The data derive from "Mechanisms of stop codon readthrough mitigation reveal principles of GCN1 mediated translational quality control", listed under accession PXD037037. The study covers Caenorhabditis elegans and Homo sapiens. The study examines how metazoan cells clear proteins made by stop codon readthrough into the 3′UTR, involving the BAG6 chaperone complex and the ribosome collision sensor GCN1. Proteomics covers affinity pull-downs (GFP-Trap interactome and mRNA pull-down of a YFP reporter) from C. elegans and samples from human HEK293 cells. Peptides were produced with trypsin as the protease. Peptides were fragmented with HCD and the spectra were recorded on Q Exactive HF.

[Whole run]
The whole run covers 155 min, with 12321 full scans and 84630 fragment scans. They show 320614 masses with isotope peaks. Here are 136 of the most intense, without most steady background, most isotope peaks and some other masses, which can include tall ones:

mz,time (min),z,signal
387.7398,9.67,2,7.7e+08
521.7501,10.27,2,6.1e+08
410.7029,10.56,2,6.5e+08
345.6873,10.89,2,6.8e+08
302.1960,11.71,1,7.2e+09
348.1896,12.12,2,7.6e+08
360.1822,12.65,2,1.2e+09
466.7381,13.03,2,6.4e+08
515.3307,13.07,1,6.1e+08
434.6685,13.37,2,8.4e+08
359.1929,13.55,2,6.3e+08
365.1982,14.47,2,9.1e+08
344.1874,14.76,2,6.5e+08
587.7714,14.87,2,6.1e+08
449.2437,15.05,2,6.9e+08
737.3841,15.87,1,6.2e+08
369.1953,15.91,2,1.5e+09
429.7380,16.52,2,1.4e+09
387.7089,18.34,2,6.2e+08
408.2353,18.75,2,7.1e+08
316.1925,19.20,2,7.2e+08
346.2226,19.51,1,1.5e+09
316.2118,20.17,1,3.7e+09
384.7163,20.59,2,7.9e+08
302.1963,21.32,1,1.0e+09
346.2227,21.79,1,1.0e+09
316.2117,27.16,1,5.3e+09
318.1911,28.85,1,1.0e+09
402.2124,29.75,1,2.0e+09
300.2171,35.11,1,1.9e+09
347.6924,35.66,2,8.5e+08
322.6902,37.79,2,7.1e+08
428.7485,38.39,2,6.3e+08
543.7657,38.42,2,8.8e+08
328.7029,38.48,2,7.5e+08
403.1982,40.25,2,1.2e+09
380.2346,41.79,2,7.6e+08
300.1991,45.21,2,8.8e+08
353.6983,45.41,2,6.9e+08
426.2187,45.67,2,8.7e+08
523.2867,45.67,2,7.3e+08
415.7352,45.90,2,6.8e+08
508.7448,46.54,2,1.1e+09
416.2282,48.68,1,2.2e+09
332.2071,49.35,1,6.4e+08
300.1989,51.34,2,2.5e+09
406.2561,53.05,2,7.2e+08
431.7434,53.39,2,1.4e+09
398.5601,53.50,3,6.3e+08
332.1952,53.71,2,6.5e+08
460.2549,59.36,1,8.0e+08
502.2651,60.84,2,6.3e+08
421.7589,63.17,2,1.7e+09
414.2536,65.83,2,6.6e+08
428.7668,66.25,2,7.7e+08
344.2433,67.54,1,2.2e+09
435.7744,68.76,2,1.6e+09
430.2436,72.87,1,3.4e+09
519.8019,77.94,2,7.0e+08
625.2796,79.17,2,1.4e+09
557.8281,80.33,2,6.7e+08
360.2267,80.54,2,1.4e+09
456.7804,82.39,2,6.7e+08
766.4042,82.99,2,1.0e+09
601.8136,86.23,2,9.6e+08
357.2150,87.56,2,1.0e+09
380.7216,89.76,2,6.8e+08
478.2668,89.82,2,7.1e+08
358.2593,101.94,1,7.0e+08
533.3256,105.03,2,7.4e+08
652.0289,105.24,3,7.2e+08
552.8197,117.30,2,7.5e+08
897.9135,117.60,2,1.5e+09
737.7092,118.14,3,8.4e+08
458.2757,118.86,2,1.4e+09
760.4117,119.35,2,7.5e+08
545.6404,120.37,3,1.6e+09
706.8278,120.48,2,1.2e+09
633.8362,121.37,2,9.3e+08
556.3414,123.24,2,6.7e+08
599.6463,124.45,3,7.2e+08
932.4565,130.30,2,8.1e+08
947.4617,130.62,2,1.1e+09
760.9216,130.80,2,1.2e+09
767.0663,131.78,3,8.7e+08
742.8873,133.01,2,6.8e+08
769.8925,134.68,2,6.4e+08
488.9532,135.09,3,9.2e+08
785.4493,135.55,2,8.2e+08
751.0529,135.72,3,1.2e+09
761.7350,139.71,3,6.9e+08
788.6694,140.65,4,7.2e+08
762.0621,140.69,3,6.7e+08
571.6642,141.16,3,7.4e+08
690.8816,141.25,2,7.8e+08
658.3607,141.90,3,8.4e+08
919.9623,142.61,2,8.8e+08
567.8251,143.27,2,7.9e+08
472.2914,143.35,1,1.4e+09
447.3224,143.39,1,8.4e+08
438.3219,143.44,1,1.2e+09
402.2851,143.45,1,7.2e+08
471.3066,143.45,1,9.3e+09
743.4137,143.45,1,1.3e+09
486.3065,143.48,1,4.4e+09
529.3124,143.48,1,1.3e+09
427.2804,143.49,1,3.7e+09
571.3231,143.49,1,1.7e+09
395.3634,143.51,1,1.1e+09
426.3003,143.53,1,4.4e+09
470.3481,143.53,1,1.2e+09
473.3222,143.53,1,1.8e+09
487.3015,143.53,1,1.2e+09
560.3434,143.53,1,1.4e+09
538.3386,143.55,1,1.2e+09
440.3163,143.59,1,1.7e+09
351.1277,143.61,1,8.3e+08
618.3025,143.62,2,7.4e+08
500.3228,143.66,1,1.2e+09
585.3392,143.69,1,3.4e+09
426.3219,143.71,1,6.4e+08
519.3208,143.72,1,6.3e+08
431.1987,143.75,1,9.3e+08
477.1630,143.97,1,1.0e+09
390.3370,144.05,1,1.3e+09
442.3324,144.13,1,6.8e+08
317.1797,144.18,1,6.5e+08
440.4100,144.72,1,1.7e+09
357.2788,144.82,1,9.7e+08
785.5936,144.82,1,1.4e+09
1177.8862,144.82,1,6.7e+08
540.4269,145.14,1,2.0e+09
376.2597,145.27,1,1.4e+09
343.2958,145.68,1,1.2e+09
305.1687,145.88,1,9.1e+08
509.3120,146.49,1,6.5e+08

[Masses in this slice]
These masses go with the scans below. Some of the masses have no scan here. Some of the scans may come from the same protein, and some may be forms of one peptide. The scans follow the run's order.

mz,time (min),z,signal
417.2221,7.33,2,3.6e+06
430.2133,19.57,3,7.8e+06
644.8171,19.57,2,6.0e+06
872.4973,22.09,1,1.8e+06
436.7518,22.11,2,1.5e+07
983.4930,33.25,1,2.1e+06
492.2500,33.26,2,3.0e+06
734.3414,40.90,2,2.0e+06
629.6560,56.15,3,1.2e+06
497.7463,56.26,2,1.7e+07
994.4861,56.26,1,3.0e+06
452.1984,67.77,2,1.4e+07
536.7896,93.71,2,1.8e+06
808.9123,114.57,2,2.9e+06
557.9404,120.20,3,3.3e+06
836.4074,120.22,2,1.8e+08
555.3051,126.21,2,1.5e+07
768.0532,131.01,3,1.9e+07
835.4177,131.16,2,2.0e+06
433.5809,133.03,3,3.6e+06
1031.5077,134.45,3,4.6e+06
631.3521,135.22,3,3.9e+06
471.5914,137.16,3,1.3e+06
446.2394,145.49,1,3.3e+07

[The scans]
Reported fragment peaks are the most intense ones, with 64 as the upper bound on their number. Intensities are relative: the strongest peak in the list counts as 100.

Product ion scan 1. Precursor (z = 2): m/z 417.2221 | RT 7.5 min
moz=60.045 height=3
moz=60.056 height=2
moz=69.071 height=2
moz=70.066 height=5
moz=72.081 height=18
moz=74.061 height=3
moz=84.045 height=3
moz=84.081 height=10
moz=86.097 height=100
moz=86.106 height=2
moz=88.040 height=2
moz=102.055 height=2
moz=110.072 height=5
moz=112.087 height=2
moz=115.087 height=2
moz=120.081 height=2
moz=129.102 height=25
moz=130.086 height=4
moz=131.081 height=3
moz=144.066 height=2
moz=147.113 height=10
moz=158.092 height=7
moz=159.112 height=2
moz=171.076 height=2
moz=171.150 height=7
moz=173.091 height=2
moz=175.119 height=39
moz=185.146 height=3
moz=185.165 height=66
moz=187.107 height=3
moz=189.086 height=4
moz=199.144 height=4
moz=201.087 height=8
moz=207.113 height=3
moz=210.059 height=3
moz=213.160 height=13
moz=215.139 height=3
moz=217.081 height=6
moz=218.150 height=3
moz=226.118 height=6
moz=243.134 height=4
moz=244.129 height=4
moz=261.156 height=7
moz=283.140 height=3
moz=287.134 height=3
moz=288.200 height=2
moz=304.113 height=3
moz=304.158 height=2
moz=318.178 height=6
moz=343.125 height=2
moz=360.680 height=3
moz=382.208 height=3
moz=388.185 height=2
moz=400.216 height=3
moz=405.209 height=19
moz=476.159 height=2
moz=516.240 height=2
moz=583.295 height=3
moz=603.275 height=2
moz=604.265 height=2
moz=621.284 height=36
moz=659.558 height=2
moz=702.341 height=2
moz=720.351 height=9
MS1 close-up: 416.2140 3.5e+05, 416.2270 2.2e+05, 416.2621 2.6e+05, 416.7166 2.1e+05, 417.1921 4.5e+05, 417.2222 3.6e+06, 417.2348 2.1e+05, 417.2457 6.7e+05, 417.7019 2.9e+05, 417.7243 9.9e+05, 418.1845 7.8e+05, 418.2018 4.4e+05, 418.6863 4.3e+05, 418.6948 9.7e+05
Peak annotations:
immonium S: 60.045
immonium V: 72.081
immonium E-H2O: 84.045
immonium K-NH3: 84.081
immonium L/I: 86.097
immonium E: 102.055
y1-H2O: 129.102
y1-NH3: 130.086
y1: 147.113
int. VS-CO: 159.112
a2: 185.165
int. VS: 187.107
int. SE-CO: 189.086
b2: 213.160
int. SE: 217.081
y2-NH3: 244.129
y2: 261.156
int. SES: 304.113
y3: 318.178
y7++: 360.680
y4-NH3: 388.185
y4: 405.209
y5-H2O: 516.240
y6-H2O: 603.275
y6: 621.284
y7-H2O: 702.341
y7: 720.351
Candidates:
1) IVSESGNK [confident]
From: Mitochondrial prohibitin complex protein 2 (phb-2, P50093)

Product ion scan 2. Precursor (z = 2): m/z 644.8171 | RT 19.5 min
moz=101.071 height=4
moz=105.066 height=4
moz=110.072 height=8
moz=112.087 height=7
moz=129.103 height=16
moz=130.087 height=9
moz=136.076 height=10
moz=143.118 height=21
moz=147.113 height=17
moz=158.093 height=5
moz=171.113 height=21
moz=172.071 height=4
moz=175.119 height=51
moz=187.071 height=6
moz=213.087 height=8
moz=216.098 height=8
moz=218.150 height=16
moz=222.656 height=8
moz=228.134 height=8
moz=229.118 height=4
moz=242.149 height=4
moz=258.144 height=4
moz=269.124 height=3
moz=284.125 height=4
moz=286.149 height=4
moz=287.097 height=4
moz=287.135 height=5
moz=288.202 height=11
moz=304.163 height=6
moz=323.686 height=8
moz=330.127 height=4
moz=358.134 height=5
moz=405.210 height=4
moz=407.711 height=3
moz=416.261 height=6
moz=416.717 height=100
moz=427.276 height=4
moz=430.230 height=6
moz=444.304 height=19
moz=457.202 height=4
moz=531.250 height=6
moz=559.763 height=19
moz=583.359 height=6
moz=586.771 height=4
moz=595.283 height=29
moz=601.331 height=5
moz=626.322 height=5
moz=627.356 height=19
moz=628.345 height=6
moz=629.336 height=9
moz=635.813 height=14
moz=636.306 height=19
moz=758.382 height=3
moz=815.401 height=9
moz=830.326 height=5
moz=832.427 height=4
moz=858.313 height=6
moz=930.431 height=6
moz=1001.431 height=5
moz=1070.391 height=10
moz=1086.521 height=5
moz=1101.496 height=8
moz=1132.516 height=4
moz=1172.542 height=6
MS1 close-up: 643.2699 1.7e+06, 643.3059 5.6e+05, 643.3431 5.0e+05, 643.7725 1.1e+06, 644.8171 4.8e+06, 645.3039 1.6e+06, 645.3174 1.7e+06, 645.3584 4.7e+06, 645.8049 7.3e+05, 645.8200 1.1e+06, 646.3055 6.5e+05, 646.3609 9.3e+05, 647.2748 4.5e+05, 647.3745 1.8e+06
Peak annotations:
immonium R-NH3: 112.087
a2: 143.118
y1-NH3: 158.093
b2: 171.113
int. GN: 172.071
y1: 175.119
int. GE: 187.071
b3: 228.134
int. GND: 287.097
y2: 288.202
int. AGND: 358.134
y7-H2O++: 407.711
y7++: 416.717
y3-NH3: 427.276
y3: 444.304
b5: 457.202
y9++: 531.250
y10++: 559.763
y11-NH3++: 586.771
y11++: 595.283
y5-NH3: 629.336
precursor-H2O++: 635.813
precursor-NH3++: 636.306
y6-NH3: 758.382
y7-NH3: 815.401
y7: 832.427
y8-NH3: 930.431
b10: 1001.431
y10-NH3: 1101.496
Candidates:
1) VAGNDGESDRLR [confident]
From: MICOS complex subunit MIC19 (chch-3, Q21551)

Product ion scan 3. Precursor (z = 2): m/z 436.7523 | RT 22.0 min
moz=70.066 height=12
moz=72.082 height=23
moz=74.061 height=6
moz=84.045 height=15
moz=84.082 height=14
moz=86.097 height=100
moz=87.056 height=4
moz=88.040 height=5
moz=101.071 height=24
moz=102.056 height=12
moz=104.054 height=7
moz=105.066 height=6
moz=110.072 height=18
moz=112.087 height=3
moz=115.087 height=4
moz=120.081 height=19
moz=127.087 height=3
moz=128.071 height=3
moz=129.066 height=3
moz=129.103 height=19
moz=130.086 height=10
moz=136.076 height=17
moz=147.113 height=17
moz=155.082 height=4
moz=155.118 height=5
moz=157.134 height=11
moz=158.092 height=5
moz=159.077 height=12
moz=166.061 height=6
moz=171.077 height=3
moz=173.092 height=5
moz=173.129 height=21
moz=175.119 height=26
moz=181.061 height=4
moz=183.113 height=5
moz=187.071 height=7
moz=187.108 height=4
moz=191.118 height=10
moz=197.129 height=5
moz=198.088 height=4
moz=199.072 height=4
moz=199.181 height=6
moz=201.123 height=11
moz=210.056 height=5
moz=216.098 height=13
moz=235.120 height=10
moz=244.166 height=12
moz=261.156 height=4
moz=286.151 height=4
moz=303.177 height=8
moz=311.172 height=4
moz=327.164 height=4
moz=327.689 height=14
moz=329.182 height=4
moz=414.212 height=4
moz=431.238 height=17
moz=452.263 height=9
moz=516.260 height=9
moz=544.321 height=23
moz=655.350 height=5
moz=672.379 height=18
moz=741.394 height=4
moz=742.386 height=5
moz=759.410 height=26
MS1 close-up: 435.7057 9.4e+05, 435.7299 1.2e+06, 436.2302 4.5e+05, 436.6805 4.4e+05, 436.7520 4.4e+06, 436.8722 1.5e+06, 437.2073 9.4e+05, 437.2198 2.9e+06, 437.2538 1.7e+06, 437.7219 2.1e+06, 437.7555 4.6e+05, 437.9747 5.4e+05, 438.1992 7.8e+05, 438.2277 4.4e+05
Peak annotations:
immonium Q-NH3: 84.045
immonium L/I: 86.097
immonium Q: 101.071
immonium R-NH3: 112.087
y1-NH3: 158.092
a2: 173.129
y1: 175.119
b2-H2O: 183.113
int. SQ-H2O: 198.088
b2: 201.123
int. SQ: 216.098
y2-NH3: 286.151
y2: 303.177
b3-H2O: 311.172
b3: 329.182
y3-NH3: 414.212
y3: 431.238
y4: 544.321
y5-NH3: 655.350
y5: 672.379
y6-H2O: 741.394
y6-NH3: 742.386
y6: 759.410
Candidates:
1) LSQLQQR [confident]
From: MICOS complex subunit MIC19 (chch-3, Q21551)

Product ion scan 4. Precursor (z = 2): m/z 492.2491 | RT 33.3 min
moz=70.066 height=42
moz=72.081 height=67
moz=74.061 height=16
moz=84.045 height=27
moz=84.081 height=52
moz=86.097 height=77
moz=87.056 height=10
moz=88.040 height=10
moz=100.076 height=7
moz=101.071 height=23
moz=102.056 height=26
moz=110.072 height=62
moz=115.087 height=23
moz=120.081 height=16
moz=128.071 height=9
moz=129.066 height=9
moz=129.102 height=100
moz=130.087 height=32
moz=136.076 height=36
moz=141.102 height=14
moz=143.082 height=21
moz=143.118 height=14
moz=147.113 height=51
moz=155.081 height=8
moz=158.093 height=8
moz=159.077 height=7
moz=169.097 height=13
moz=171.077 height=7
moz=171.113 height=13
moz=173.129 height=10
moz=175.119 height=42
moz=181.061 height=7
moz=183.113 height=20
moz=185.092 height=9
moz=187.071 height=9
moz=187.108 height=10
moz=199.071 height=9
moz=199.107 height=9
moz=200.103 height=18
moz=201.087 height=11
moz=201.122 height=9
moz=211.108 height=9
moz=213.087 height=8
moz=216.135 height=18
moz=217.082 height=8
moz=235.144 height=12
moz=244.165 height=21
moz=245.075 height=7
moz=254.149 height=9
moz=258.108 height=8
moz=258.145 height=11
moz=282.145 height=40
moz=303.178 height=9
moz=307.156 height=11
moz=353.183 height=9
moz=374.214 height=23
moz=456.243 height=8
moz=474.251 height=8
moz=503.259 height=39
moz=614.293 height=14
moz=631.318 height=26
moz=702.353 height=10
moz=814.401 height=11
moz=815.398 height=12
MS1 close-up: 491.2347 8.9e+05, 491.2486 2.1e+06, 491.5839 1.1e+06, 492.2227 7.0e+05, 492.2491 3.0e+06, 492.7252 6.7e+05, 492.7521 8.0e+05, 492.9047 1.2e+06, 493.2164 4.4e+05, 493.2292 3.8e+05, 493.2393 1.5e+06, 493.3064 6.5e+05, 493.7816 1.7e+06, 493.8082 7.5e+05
Peak annotations:
immonium V: 72.081
a1: 84.045
immonium Q: 101.071
immonium E: 102.056
y1-NH3: 158.093
y1: 175.119
a2: 183.113
b2: 211.108
a3: 254.149
b3: 282.145
y2: 303.178
y5-H2O++: 307.156
b4: 353.183
y3: 374.214
y4: 503.259
y5-NH3: 614.293
y5: 631.318
y6: 702.353
Candidates:
1) (pyro)-QVAAQEAQR [confident]
From: Mitochondrial prohibitin complex protein 2 (phb-2, P50093)

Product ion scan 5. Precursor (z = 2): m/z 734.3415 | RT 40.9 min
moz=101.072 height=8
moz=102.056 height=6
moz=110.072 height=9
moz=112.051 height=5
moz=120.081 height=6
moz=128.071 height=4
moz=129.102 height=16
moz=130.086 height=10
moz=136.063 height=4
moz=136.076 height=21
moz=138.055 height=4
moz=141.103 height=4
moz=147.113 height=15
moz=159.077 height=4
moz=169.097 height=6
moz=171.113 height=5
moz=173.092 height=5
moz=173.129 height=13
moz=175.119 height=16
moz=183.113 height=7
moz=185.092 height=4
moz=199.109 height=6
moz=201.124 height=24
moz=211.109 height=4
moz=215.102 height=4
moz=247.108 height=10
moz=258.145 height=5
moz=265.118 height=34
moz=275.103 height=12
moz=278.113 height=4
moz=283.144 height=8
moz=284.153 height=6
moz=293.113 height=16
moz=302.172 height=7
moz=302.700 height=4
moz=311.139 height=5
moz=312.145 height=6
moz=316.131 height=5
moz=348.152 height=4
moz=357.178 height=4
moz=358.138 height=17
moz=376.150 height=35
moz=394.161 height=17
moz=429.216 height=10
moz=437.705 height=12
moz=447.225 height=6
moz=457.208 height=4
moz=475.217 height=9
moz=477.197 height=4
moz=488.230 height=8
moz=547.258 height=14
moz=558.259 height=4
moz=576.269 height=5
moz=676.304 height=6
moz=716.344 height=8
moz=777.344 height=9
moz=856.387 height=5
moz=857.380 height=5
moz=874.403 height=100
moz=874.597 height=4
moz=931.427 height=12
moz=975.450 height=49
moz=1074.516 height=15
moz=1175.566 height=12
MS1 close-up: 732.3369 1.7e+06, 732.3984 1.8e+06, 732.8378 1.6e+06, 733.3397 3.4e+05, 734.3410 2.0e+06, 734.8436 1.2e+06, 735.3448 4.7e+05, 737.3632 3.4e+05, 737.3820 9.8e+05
Peak annotations:
a1: 102.056
immonium Y: 136.076
int. TP-CO: 171.113
int. TV-CO: 173.129
y1: 175.119
int. TV-H2O: 183.113
int. TP: 199.109
int. TV: 201.124
a2: 265.118
b2-H2O: 275.103
b2: 293.113
int. TVT: 302.172
b3-H2O: 376.150
b3: 394.161
y8++: 437.705
b4-H2O: 475.217
y9++: 488.230
y5: 547.258
b5-H2O: 576.269
y6: 676.304
y7: 777.344
y8-H2O: 856.387
y8-NH3: 857.380
y8: 874.403
y9: 975.450
y10: 1074.516
y11: 1175.566
Candidates:
1) EYTVTPTEGNNSR [confident]
From: ABC-type glutathione-S-conjugate transporter (mrp-2, Q20943)

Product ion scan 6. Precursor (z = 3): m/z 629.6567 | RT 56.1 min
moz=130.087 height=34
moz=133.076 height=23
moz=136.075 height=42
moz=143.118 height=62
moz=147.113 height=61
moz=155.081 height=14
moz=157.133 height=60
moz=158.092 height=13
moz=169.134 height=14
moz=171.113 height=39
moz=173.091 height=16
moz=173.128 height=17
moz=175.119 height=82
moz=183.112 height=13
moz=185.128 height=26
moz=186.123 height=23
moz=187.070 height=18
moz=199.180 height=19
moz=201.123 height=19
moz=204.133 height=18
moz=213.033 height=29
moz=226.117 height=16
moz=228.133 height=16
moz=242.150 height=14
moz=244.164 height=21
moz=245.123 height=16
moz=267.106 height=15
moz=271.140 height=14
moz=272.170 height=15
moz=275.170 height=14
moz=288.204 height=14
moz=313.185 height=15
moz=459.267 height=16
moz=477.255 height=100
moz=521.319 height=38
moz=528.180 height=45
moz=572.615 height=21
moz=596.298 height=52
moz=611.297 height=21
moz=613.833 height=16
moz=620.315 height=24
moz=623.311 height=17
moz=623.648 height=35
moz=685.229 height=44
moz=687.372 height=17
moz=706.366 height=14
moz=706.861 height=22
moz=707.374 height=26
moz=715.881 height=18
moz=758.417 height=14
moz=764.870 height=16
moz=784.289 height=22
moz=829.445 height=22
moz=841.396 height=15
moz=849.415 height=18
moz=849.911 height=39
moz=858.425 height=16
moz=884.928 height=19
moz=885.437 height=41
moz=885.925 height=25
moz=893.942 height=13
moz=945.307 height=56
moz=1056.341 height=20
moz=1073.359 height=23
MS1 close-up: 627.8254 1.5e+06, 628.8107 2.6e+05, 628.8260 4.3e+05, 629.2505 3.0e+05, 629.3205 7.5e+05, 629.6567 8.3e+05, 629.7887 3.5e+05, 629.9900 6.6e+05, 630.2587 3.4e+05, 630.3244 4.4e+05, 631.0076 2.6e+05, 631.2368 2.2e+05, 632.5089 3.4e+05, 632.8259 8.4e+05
Peak annotations:
a2: 143.118
y1-NH3: 158.092
b2: 171.113
y1: 175.119
b3: 228.133
y8++: 521.319
y16+++: 596.298
y10-NH3++: 613.833
precursor-NH3+++: 623.648
y12-NH3++: 706.861
y15-H2O++: 849.415
y15-NH3++: 849.911
y15++: 858.425
y16-NH3++: 885.437
y16++: 893.942
Candidates:
1) VAGNDGESDRLRQELAR at M+1 [likely]
From: MICOS complex subunit MIC19 (chch-3, Q21551), if the peptide is right

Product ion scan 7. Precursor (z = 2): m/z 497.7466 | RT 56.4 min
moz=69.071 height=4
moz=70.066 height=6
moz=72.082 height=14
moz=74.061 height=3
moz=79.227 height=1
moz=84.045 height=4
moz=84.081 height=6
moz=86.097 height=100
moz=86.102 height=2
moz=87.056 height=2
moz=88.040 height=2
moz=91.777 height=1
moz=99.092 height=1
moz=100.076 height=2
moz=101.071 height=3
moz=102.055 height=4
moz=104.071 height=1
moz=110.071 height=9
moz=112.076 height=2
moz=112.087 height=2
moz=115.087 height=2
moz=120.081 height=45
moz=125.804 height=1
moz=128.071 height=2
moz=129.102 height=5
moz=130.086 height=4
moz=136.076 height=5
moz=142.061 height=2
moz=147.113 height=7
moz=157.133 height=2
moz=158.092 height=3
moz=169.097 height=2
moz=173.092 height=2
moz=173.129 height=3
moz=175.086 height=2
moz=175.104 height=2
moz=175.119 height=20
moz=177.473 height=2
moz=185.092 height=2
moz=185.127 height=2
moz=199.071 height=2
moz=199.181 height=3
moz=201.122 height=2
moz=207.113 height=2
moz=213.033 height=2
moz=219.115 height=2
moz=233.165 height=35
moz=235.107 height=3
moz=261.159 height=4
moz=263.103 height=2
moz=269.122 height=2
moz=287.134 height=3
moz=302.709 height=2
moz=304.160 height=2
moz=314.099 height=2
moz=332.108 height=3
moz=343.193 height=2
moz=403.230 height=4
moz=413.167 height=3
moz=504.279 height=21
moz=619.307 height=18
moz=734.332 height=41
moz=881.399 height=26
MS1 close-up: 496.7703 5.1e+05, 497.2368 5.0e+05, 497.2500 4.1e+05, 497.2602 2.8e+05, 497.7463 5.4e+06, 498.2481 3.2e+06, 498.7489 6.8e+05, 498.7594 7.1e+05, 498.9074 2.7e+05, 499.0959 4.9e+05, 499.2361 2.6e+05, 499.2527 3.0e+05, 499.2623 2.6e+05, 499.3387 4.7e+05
Peak annotations:
immonium V: 72.082
immonium T: 74.061
immonium E-H2O: 84.045
immonium L/I: 86.097
immonium D: 88.040
immonium E: 102.055
immonium R-NH3: 112.087
immonium F: 120.081
y1-NH3: 158.092
int. TV-CO: 173.129
y1: 175.119
int. TV: 201.122
a2: 233.165
int. FD-CO: 235.107
b2: 261.159
int. FD: 263.103
y2-NH3: 287.134
y2: 304.160
int. DDT-H2O: 314.099
int. DDT: 332.108
y3: 403.230
y4: 504.279
y5: 619.307
y6: 734.332
y7: 881.399
Candidates:
1) IFDDTVER [confident]
From: MICOS complex subunit MIC19 (chch-3, Q21551)

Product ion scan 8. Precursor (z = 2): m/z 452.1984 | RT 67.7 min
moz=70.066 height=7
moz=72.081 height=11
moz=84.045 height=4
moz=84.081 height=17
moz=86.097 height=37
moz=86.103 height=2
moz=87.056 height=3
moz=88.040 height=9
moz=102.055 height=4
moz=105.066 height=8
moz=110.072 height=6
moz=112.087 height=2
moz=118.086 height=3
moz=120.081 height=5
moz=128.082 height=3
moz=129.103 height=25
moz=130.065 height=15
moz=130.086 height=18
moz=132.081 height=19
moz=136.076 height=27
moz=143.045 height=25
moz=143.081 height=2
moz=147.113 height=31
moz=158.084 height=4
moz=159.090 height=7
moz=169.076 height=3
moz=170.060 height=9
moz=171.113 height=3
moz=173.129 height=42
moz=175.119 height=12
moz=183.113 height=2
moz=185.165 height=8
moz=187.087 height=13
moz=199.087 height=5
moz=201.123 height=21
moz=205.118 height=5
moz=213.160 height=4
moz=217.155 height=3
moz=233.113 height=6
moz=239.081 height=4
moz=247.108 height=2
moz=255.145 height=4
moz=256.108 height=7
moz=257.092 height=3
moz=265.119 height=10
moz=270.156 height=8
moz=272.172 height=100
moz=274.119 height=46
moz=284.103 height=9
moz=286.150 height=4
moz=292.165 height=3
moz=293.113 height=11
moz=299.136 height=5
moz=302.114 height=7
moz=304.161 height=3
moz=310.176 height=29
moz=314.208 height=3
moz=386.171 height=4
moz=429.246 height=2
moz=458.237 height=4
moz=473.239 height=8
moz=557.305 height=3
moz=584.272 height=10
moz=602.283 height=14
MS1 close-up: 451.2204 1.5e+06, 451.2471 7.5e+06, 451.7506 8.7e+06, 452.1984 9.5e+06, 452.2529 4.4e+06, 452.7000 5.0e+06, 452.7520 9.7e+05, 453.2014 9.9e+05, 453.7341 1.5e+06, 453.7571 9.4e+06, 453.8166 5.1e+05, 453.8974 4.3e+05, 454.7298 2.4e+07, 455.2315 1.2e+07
Peak annotations: none
Candidates: unknown

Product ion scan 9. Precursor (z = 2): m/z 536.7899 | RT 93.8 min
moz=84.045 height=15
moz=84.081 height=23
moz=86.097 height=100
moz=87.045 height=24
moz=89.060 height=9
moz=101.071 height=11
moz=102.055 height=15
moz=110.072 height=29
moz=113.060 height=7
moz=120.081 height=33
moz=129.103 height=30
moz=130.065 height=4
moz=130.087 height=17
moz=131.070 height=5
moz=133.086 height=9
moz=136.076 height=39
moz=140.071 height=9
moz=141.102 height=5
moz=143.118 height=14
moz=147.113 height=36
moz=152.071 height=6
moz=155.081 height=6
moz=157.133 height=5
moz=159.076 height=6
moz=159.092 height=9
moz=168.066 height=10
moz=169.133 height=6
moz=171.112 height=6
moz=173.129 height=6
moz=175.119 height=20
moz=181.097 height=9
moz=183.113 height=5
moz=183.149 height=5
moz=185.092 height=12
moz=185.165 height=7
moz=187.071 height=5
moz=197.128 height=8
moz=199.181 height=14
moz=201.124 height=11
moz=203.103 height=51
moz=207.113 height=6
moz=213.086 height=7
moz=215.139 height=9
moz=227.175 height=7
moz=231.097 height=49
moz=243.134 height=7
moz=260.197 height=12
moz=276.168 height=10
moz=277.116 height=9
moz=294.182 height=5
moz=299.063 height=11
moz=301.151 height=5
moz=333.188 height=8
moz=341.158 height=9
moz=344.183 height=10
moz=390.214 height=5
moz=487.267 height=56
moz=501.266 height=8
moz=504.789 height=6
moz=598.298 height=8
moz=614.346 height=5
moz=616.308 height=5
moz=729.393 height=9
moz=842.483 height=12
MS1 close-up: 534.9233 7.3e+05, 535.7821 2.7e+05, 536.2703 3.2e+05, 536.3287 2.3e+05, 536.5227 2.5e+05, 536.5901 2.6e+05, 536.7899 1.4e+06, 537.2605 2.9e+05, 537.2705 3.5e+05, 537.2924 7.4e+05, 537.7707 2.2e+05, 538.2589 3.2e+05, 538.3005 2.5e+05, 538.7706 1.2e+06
Peak annotations:
immonium E-H2O: 84.045
immonium K-NH3: 84.081
immonium L/I: 86.097
immonium E: 102.055
y1-H2O: 129.103
y1-NH3: 130.087
y1: 147.113
int. PG: 155.081
immonium W: 159.092
int. LL-CO: 199.181
a2: 203.103
b2-H2O: 213.086
int. EL-CO: 215.139
int. LL: 227.175
b2: 231.097
int. EL: 243.134
y2: 333.188
int. PGW: 341.158
b3: 344.183
y3: 390.214
y4: 487.267
y5-H2O: 598.298
y5: 616.308
y6: 729.393
y7: 842.483
Candidates:
1) TELLEPGWK [confident]
From: ABC-type glutathione-S-conjugate transporter (mrp-2, Q20943)

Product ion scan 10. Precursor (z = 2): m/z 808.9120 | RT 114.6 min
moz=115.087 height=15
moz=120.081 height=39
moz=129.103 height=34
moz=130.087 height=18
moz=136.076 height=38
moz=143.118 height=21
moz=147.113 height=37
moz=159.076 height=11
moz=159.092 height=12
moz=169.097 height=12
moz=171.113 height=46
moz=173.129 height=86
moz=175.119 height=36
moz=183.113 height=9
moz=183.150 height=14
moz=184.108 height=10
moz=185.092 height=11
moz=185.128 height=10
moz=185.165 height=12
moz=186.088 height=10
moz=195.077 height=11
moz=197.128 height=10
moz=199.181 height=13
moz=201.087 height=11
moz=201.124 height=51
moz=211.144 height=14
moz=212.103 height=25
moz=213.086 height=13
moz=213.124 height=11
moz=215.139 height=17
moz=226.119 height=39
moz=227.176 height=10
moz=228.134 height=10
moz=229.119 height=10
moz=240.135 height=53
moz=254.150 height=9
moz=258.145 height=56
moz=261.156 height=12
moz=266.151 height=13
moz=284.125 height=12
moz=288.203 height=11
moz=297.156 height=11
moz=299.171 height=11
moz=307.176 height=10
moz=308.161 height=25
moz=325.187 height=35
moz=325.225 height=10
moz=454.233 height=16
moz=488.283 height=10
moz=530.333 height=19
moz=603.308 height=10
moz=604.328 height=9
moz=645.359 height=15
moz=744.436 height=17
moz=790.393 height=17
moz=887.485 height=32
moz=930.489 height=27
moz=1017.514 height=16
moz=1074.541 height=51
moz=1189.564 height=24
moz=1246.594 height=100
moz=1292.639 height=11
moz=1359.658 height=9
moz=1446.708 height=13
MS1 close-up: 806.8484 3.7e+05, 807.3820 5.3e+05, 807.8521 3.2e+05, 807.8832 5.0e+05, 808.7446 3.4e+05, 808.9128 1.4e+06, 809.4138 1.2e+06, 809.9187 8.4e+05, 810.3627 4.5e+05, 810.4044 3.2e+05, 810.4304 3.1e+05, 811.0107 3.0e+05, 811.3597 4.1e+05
Peak annotations:
a2: 143.118
b2: 171.113
y1: 175.119
b3-H2O: 240.135
b3: 258.145
y2: 288.203
y4: 530.333
y5: 645.359
y6: 744.436
y8: 930.489
y9: 1017.514
y10: 1074.541
y11: 1189.564
y12: 1246.594
y13: 1359.658
y14: 1446.708
Candidates:
1) VASIGDGSGEVDEILR [confident]
From: ABC-type glutathione-S-conjugate transporter (mrp-2, Q20943)

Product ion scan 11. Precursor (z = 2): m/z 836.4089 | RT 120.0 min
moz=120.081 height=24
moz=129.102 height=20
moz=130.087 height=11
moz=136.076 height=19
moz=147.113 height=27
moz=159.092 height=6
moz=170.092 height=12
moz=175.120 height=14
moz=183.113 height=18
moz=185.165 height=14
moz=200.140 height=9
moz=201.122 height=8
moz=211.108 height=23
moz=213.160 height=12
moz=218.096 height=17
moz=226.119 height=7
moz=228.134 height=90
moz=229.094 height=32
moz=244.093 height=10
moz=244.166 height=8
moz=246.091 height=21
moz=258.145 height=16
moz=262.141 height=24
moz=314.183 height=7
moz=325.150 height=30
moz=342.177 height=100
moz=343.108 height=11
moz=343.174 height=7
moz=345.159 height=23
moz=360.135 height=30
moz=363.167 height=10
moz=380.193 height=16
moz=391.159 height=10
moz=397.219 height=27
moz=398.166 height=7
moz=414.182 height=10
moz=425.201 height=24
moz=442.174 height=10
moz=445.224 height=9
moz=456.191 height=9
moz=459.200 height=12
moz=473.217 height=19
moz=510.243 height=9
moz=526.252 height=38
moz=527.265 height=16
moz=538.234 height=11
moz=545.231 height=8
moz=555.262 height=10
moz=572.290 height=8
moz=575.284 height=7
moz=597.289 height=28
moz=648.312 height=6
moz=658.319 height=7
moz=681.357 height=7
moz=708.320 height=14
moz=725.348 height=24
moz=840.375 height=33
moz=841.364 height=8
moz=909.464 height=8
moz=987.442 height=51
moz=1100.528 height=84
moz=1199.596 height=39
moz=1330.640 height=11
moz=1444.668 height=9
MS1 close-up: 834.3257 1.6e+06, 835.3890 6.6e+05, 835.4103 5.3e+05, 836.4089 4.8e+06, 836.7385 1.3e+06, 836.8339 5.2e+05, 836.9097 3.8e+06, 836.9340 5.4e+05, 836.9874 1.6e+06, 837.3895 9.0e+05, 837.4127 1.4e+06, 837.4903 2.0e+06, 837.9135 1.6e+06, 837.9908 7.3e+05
Peak annotations:
immonium F: 120.081
y1-H2O: 129.102
y1-NH3: 130.087
immonium Y: 136.076
y1: 147.113
int. VL-CO: 185.165
a2: 200.140
b2-NH3: 211.108
int. VL: 213.160
int. NM-CO: 218.096
b2: 228.134
int. NN: 229.094
int. DQ: 244.093
int. NM: 246.091
y2: 262.141
a3: 314.183
b3-NH3: 325.150
b3: 342.177
int. NMV: 345.159
int. NNM: 360.135
int. FDQ: 391.159
y3: 425.201
a4: 445.224
b4-NH3: 456.191
int. NNMV: 459.200
b4: 473.217
y4: 526.252
b5-NH3: 555.262
b5: 572.290
y5: 597.289
y6-NH3: 708.320
y6: 725.348
y7: 840.375
y8: 987.442
y9: 1100.528
y10: 1199.596
y11: 1330.640
y12: 1444.668
Candidates:
1) LNNMVLFDQATYDK [confident]
From: Small ribosomal subunit protein eS25 (rps-25, P52821)

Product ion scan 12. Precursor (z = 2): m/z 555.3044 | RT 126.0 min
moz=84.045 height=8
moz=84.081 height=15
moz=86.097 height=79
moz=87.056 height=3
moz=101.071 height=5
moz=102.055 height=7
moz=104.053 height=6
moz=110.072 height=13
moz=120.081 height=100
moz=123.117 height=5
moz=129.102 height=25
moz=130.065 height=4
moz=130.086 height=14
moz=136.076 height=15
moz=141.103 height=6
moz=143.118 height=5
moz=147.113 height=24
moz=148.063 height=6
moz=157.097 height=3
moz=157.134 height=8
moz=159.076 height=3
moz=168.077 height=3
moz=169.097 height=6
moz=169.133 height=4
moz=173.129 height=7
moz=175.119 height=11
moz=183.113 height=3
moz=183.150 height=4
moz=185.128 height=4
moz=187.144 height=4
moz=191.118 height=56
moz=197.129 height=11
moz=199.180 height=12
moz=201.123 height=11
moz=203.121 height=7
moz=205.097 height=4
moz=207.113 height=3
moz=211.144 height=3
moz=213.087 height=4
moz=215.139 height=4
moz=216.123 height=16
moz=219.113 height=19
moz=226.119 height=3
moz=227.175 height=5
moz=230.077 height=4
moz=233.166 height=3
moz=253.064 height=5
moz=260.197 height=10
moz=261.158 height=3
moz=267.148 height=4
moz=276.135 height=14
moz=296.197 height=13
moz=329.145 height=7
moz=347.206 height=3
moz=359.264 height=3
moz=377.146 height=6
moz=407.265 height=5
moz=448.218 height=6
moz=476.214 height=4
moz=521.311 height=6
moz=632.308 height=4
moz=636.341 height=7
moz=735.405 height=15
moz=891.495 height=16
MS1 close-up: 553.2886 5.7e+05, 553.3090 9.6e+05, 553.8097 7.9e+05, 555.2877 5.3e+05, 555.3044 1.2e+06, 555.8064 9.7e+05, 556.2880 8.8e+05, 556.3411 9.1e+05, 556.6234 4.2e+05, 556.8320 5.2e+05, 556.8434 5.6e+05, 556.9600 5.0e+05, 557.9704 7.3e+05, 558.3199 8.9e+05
Peak annotations:
immonium K-NH3: 84.081
immonium L/I: 86.097
immonium N: 87.056
immonium F: 120.081
y1-H2O: 129.102
y1-NH3: 130.086
y1: 147.113
int. GV: 157.097
a2: 191.118
int. FG: 205.097
b2: 219.113
int. DN: 230.077
y2: 260.197
b3: 276.135
int. VDN: 329.145
int. DNF: 377.146
y3: 407.265
int. VDNF: 476.214
y4: 521.311
y5: 636.341
y6: 735.405
y8: 891.495
Candidates:
1) AFGVVDNFIK [confident]
From: ABC-type glutathione-S-conjugate transporter (mrp-2, Q20943)

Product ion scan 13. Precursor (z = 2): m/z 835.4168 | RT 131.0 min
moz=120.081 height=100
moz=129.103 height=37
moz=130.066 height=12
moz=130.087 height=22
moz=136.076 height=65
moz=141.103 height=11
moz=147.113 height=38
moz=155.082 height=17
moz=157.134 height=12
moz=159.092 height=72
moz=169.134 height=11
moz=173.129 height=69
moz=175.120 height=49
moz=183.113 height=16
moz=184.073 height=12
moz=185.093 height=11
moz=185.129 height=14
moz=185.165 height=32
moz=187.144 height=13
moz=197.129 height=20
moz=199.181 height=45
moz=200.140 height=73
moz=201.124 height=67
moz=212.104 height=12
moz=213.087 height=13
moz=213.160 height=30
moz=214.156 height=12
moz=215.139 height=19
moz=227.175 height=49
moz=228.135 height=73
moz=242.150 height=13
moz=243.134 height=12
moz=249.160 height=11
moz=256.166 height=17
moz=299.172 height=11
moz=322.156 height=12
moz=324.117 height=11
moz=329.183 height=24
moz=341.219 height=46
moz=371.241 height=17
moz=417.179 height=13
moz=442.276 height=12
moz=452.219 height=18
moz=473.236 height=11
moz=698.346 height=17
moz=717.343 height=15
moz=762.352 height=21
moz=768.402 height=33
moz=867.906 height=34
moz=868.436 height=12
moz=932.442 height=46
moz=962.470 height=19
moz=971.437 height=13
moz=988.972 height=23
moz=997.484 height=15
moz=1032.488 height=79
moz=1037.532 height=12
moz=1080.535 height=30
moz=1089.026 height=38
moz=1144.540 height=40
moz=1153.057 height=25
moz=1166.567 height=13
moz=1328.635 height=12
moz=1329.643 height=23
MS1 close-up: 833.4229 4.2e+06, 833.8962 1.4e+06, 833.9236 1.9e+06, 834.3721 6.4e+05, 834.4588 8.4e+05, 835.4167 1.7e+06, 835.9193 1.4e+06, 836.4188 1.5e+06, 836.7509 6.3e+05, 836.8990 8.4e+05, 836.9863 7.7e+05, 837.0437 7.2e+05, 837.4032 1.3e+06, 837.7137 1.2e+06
Peak annotations:
immonium F: 120.081
y1-H2O: 129.103
y1-NH3: 130.087
immonium Y: 136.076
y1: 147.113
a2: 200.140
y2-NH3: 201.124
b2: 228.135
int. LAN: 299.172
b3: 341.219
y4: 452.219
y6: 762.352
b10-H2O: 1037.532
y10-CH4SO: 1080.535
y10: 1144.540
Candidates:
1) NLLANPDGIFYSM(ox)AK [confident]
From: ABC-type glutathione-S-conjugate transporter (mrp-2, Q20943)

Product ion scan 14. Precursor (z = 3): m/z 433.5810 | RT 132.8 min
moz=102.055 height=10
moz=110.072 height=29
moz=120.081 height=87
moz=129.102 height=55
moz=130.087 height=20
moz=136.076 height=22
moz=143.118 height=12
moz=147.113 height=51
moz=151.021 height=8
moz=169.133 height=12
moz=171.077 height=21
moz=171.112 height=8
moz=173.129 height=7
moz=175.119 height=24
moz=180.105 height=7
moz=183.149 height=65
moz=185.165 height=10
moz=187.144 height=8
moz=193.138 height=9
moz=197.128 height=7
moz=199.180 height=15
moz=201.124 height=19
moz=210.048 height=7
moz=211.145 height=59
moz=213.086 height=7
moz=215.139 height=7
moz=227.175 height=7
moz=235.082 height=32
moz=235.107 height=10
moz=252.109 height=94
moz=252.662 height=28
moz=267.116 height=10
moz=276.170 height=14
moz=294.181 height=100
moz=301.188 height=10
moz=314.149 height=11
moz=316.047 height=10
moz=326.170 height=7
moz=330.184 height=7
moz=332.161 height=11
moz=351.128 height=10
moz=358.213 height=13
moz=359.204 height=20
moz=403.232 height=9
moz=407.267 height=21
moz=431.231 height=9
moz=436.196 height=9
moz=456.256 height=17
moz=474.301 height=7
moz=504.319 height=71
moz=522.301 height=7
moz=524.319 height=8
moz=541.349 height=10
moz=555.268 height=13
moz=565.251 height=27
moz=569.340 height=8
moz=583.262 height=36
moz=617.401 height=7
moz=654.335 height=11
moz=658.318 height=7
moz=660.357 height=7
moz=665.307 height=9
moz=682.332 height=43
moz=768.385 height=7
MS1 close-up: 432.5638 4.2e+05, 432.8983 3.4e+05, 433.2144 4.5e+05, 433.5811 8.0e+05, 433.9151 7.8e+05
Peak annotations:
immonium H: 110.072
immonium F: 120.081
y1-H2O: 129.102
y1-NH3: 130.087
y1: 147.113
int. IP-CO: 183.149
int. IP: 211.145
b2-NH3: 235.082
int. SF: 235.107
b2: 252.109
y4++: 252.662
y2-H2O: 276.170
y2: 294.181
int. PSF-H2O: 314.149
int. PSF: 332.161
int. PIF: 358.213
y3: 407.267
int. PSFV: 431.231
b4: 436.196
y4: 504.319
y9++: 524.319
a5: 555.268
b5-H2O: 565.251
b5: 583.262
y5: 617.401
a6: 654.335
b6-NH3: 665.307
b6: 682.332
Candidates:
1) NHPSFVIPIFK [confident]
From: ABC-type glutathione-S-conjugate transporter (mrp-2, Q20943)

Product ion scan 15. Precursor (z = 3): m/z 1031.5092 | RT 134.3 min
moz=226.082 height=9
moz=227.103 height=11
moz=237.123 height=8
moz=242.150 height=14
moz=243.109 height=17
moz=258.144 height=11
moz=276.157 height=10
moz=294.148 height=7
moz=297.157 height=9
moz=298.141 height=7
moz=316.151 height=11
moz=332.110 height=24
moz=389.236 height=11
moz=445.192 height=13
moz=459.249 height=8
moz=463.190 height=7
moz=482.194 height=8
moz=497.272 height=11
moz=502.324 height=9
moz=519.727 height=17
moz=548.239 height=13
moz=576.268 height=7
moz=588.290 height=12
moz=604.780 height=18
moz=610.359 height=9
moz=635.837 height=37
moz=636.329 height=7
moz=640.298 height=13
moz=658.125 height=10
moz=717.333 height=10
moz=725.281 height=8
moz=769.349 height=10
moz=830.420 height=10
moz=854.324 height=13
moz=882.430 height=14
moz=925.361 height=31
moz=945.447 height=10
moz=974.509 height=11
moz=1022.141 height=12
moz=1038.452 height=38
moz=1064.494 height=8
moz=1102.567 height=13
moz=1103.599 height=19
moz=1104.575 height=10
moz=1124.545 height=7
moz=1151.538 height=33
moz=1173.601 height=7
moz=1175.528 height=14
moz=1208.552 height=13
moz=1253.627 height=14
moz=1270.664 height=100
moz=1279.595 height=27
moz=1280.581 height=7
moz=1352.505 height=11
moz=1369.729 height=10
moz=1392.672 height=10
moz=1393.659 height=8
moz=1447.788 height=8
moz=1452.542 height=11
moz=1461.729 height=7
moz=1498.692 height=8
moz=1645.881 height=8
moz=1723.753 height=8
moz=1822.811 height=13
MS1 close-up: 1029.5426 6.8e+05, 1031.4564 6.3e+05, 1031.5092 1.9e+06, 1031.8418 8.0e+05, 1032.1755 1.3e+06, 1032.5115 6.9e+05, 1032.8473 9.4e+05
Peak annotations:
int. QL: 242.150
y2-H2O: 258.144
y2: 276.157
int. PAQ: 297.157
int. SED: 332.110
y3: 389.236
int. ISED: 445.192
b8++: 463.190
b4: 482.194
y4: 502.324
b9++: 519.727
b10++: 576.268
b11++: 604.780
y11++: 635.837
b12++: 640.298
b6: 725.281
b7: 854.324
b8: 925.361
y8: 974.509
b9: 1038.452
y9: 1102.567
b10: 1151.538
y10: 1173.601
b11: 1208.552
y11-NH3: 1253.627
y11: 1270.664
b12: 1279.595
y12: 1369.729
b13: 1392.672
b16: 1723.753
b17: 1822.811
Candidates:
1) SQHEENEALLGAISEDVPAQENTQLIEK [confident]
From: ABC-type glutathione-S-conjugate transporter (mrp-2, Q20943)

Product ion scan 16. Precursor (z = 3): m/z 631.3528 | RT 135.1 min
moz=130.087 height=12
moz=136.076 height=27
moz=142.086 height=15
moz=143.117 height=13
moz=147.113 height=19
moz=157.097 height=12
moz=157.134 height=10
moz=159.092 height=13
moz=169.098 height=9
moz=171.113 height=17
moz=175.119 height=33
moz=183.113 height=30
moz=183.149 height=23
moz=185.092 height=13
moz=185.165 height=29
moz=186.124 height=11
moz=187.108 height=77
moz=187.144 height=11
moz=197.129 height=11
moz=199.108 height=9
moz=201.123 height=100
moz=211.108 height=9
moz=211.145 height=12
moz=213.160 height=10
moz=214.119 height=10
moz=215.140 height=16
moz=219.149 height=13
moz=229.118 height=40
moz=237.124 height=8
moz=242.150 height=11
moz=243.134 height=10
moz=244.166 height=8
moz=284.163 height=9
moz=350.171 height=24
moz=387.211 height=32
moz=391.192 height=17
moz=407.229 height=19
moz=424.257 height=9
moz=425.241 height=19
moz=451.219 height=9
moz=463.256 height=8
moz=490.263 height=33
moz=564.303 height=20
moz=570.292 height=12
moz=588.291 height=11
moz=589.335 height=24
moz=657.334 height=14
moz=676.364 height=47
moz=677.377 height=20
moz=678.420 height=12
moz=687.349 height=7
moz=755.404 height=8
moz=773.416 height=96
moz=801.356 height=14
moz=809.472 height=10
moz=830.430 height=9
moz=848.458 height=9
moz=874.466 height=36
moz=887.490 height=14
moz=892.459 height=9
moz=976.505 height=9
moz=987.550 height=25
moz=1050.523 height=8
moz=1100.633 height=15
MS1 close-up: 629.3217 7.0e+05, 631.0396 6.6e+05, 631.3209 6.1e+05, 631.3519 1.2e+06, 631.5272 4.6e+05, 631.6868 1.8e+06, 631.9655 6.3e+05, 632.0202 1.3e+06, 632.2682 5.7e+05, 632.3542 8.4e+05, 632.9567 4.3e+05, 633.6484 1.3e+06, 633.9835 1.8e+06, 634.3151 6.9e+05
Peak annotations:
immonium Y: 136.076
int. PS-CO: 157.097
int. SV-H2O: 169.098
int. TP-CO: 171.113
y1: 175.119
int. PS: 185.092
int. VI-CO: 185.165
int. SV: 187.108
int. IT-CO: 187.144
int. IT-H2O: 197.129
int. TP: 199.108
a2: 201.123
b2-H2O: 211.108
int. VI: 213.160
int. IT: 215.140
b2: 229.118
y4-NH3++: 237.124
int. PSV: 284.163
int. YK(cm): 350.171
y7++: 387.211
y3: 391.192
b4-H2O: 425.241
int. TYK(cm): 451.219
int. YK(cm)L: 463.256
y4: 490.263
int. ITYK(cm): 564.303
y5: 589.335
y6: 676.364
y7-H2O: 755.404
y7: 773.416
y8: 874.466
b7-H2O: 887.490
y9: 987.550
y10: 1100.633
Candidates:
1) EVITYK(cm)LITPSVVSER [likely]
From: Small ribosomal subunit protein eS25 (rps-25, P52821), if the peptide is right

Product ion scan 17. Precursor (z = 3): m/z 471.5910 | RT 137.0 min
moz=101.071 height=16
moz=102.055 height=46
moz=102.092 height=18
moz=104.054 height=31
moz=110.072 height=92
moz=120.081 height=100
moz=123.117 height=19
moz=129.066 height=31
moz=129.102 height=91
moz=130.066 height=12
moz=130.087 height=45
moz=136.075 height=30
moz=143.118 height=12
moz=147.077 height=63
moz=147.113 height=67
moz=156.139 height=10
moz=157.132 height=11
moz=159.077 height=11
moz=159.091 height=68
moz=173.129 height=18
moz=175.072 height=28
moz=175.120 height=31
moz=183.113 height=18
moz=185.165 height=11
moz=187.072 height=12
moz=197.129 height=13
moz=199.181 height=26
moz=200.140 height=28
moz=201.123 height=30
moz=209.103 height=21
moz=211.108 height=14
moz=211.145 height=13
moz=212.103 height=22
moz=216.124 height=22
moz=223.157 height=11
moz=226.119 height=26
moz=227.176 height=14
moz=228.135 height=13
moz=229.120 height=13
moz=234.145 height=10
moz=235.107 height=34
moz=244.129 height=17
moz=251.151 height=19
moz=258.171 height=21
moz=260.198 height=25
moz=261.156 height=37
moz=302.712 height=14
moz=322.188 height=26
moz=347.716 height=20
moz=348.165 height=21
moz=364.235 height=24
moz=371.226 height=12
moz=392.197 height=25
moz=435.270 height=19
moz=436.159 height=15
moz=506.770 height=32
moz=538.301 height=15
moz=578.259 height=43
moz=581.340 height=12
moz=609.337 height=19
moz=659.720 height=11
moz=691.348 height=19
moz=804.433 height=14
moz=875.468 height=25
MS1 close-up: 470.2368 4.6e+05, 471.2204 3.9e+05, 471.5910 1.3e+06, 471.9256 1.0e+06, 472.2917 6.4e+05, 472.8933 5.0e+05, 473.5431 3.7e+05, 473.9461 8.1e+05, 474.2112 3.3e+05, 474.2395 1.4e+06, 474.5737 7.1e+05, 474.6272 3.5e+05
Peak annotations:
immonium E: 102.055
immonium M: 104.054
immonium H: 110.072
y1-H2O: 129.102
y1-NH3: 130.087
a2: 147.077
y1: 147.113
b2: 175.072
y2-NH3: 244.129
y2: 261.156
int. LHA: 322.188
int. LLH: 364.235
y3: 392.197
int. LLHA: 435.270
y9++: 506.770
b5: 538.301
y5: 578.259
a6: 581.340
b6: 609.337
y6: 691.348
y7: 804.433
y8: 875.468
Candidates:
1) SSLLHALLGEMNK [confident]
From: ABC-type glutathione-S-conjugate transporter (mrp-2, Q20943)

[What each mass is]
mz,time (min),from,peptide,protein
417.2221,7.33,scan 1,IVSESGNK,phb-2
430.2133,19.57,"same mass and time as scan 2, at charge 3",VAGNDGESDRLR,chch-3
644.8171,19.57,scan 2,VAGNDGESDRLR,chch-3
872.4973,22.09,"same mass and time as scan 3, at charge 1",LSQLQQR,chch-3
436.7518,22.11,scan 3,LSQLQQR,chch-3
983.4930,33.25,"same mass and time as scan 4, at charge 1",(pyro)-QVAAQEAQR,phb-2
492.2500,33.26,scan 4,(pyro)-QVAAQEAQR,phb-2
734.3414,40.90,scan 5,EYTVTPTEGNNSR,mrp-2
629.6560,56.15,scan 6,VAGNDGESDRLRQELAR at M+1 (uncertain),"chch-3, if the peptide is right"
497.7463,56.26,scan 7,IFDDTVER,chch-3
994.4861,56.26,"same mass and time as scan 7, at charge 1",IFDDTVER,chch-3
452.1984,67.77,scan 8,unassigned,-
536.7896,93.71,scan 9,TELLEPGWK,mrp-2
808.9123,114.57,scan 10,VASIGDGSGEVDEILR,mrp-2
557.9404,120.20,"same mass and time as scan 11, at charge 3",LNNMVLFDQATYDK,rps-25
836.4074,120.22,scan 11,LNNMVLFDQATYDK,rps-25
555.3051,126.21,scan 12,AFGVVDNFIK,mrp-2
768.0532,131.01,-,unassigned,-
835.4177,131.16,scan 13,NLLANPDGIFYSM(ox)AK,mrp-2
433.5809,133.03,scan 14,NHPSFVIPIFK,mrp-2
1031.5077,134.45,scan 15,SQHEENEALLGAISEDVPAQENTQLIEK,mrp-2
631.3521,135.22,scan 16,EVITYK(cm)LITPSVVSER (uncertain),"rps-25, if the peptide is right"
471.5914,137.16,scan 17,SSLLHALLGEMNK,mrp-2
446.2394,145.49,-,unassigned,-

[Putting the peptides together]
- Scans 1 and 4: 2 peptides of Mitochondrial prohibitin complex protein 2 (phb-2, P50093). These scans cover residues 200-208 and 262-269 of its 294 residues.
- Scans 2, 3 and 7: 3 peptides of MICOS complex subunit MIC19 (chch-3, Q21551). These scans cover residues 45-56, 76-82 and 105-112 of its 169 residues. Scan 6 may belong here too.
- Scans 5, 9, 10, 12, 13, 14, 15 and 17: 8 peptides of ABC-type glutathione-S-conjugate transporter (mrp-2, Q20943). These scans cover residues 14-22, 282-292, 655-667, 851-866, 915-942, 1160-1169, 1261-1273 and 1506-1520 of its 1525 residues.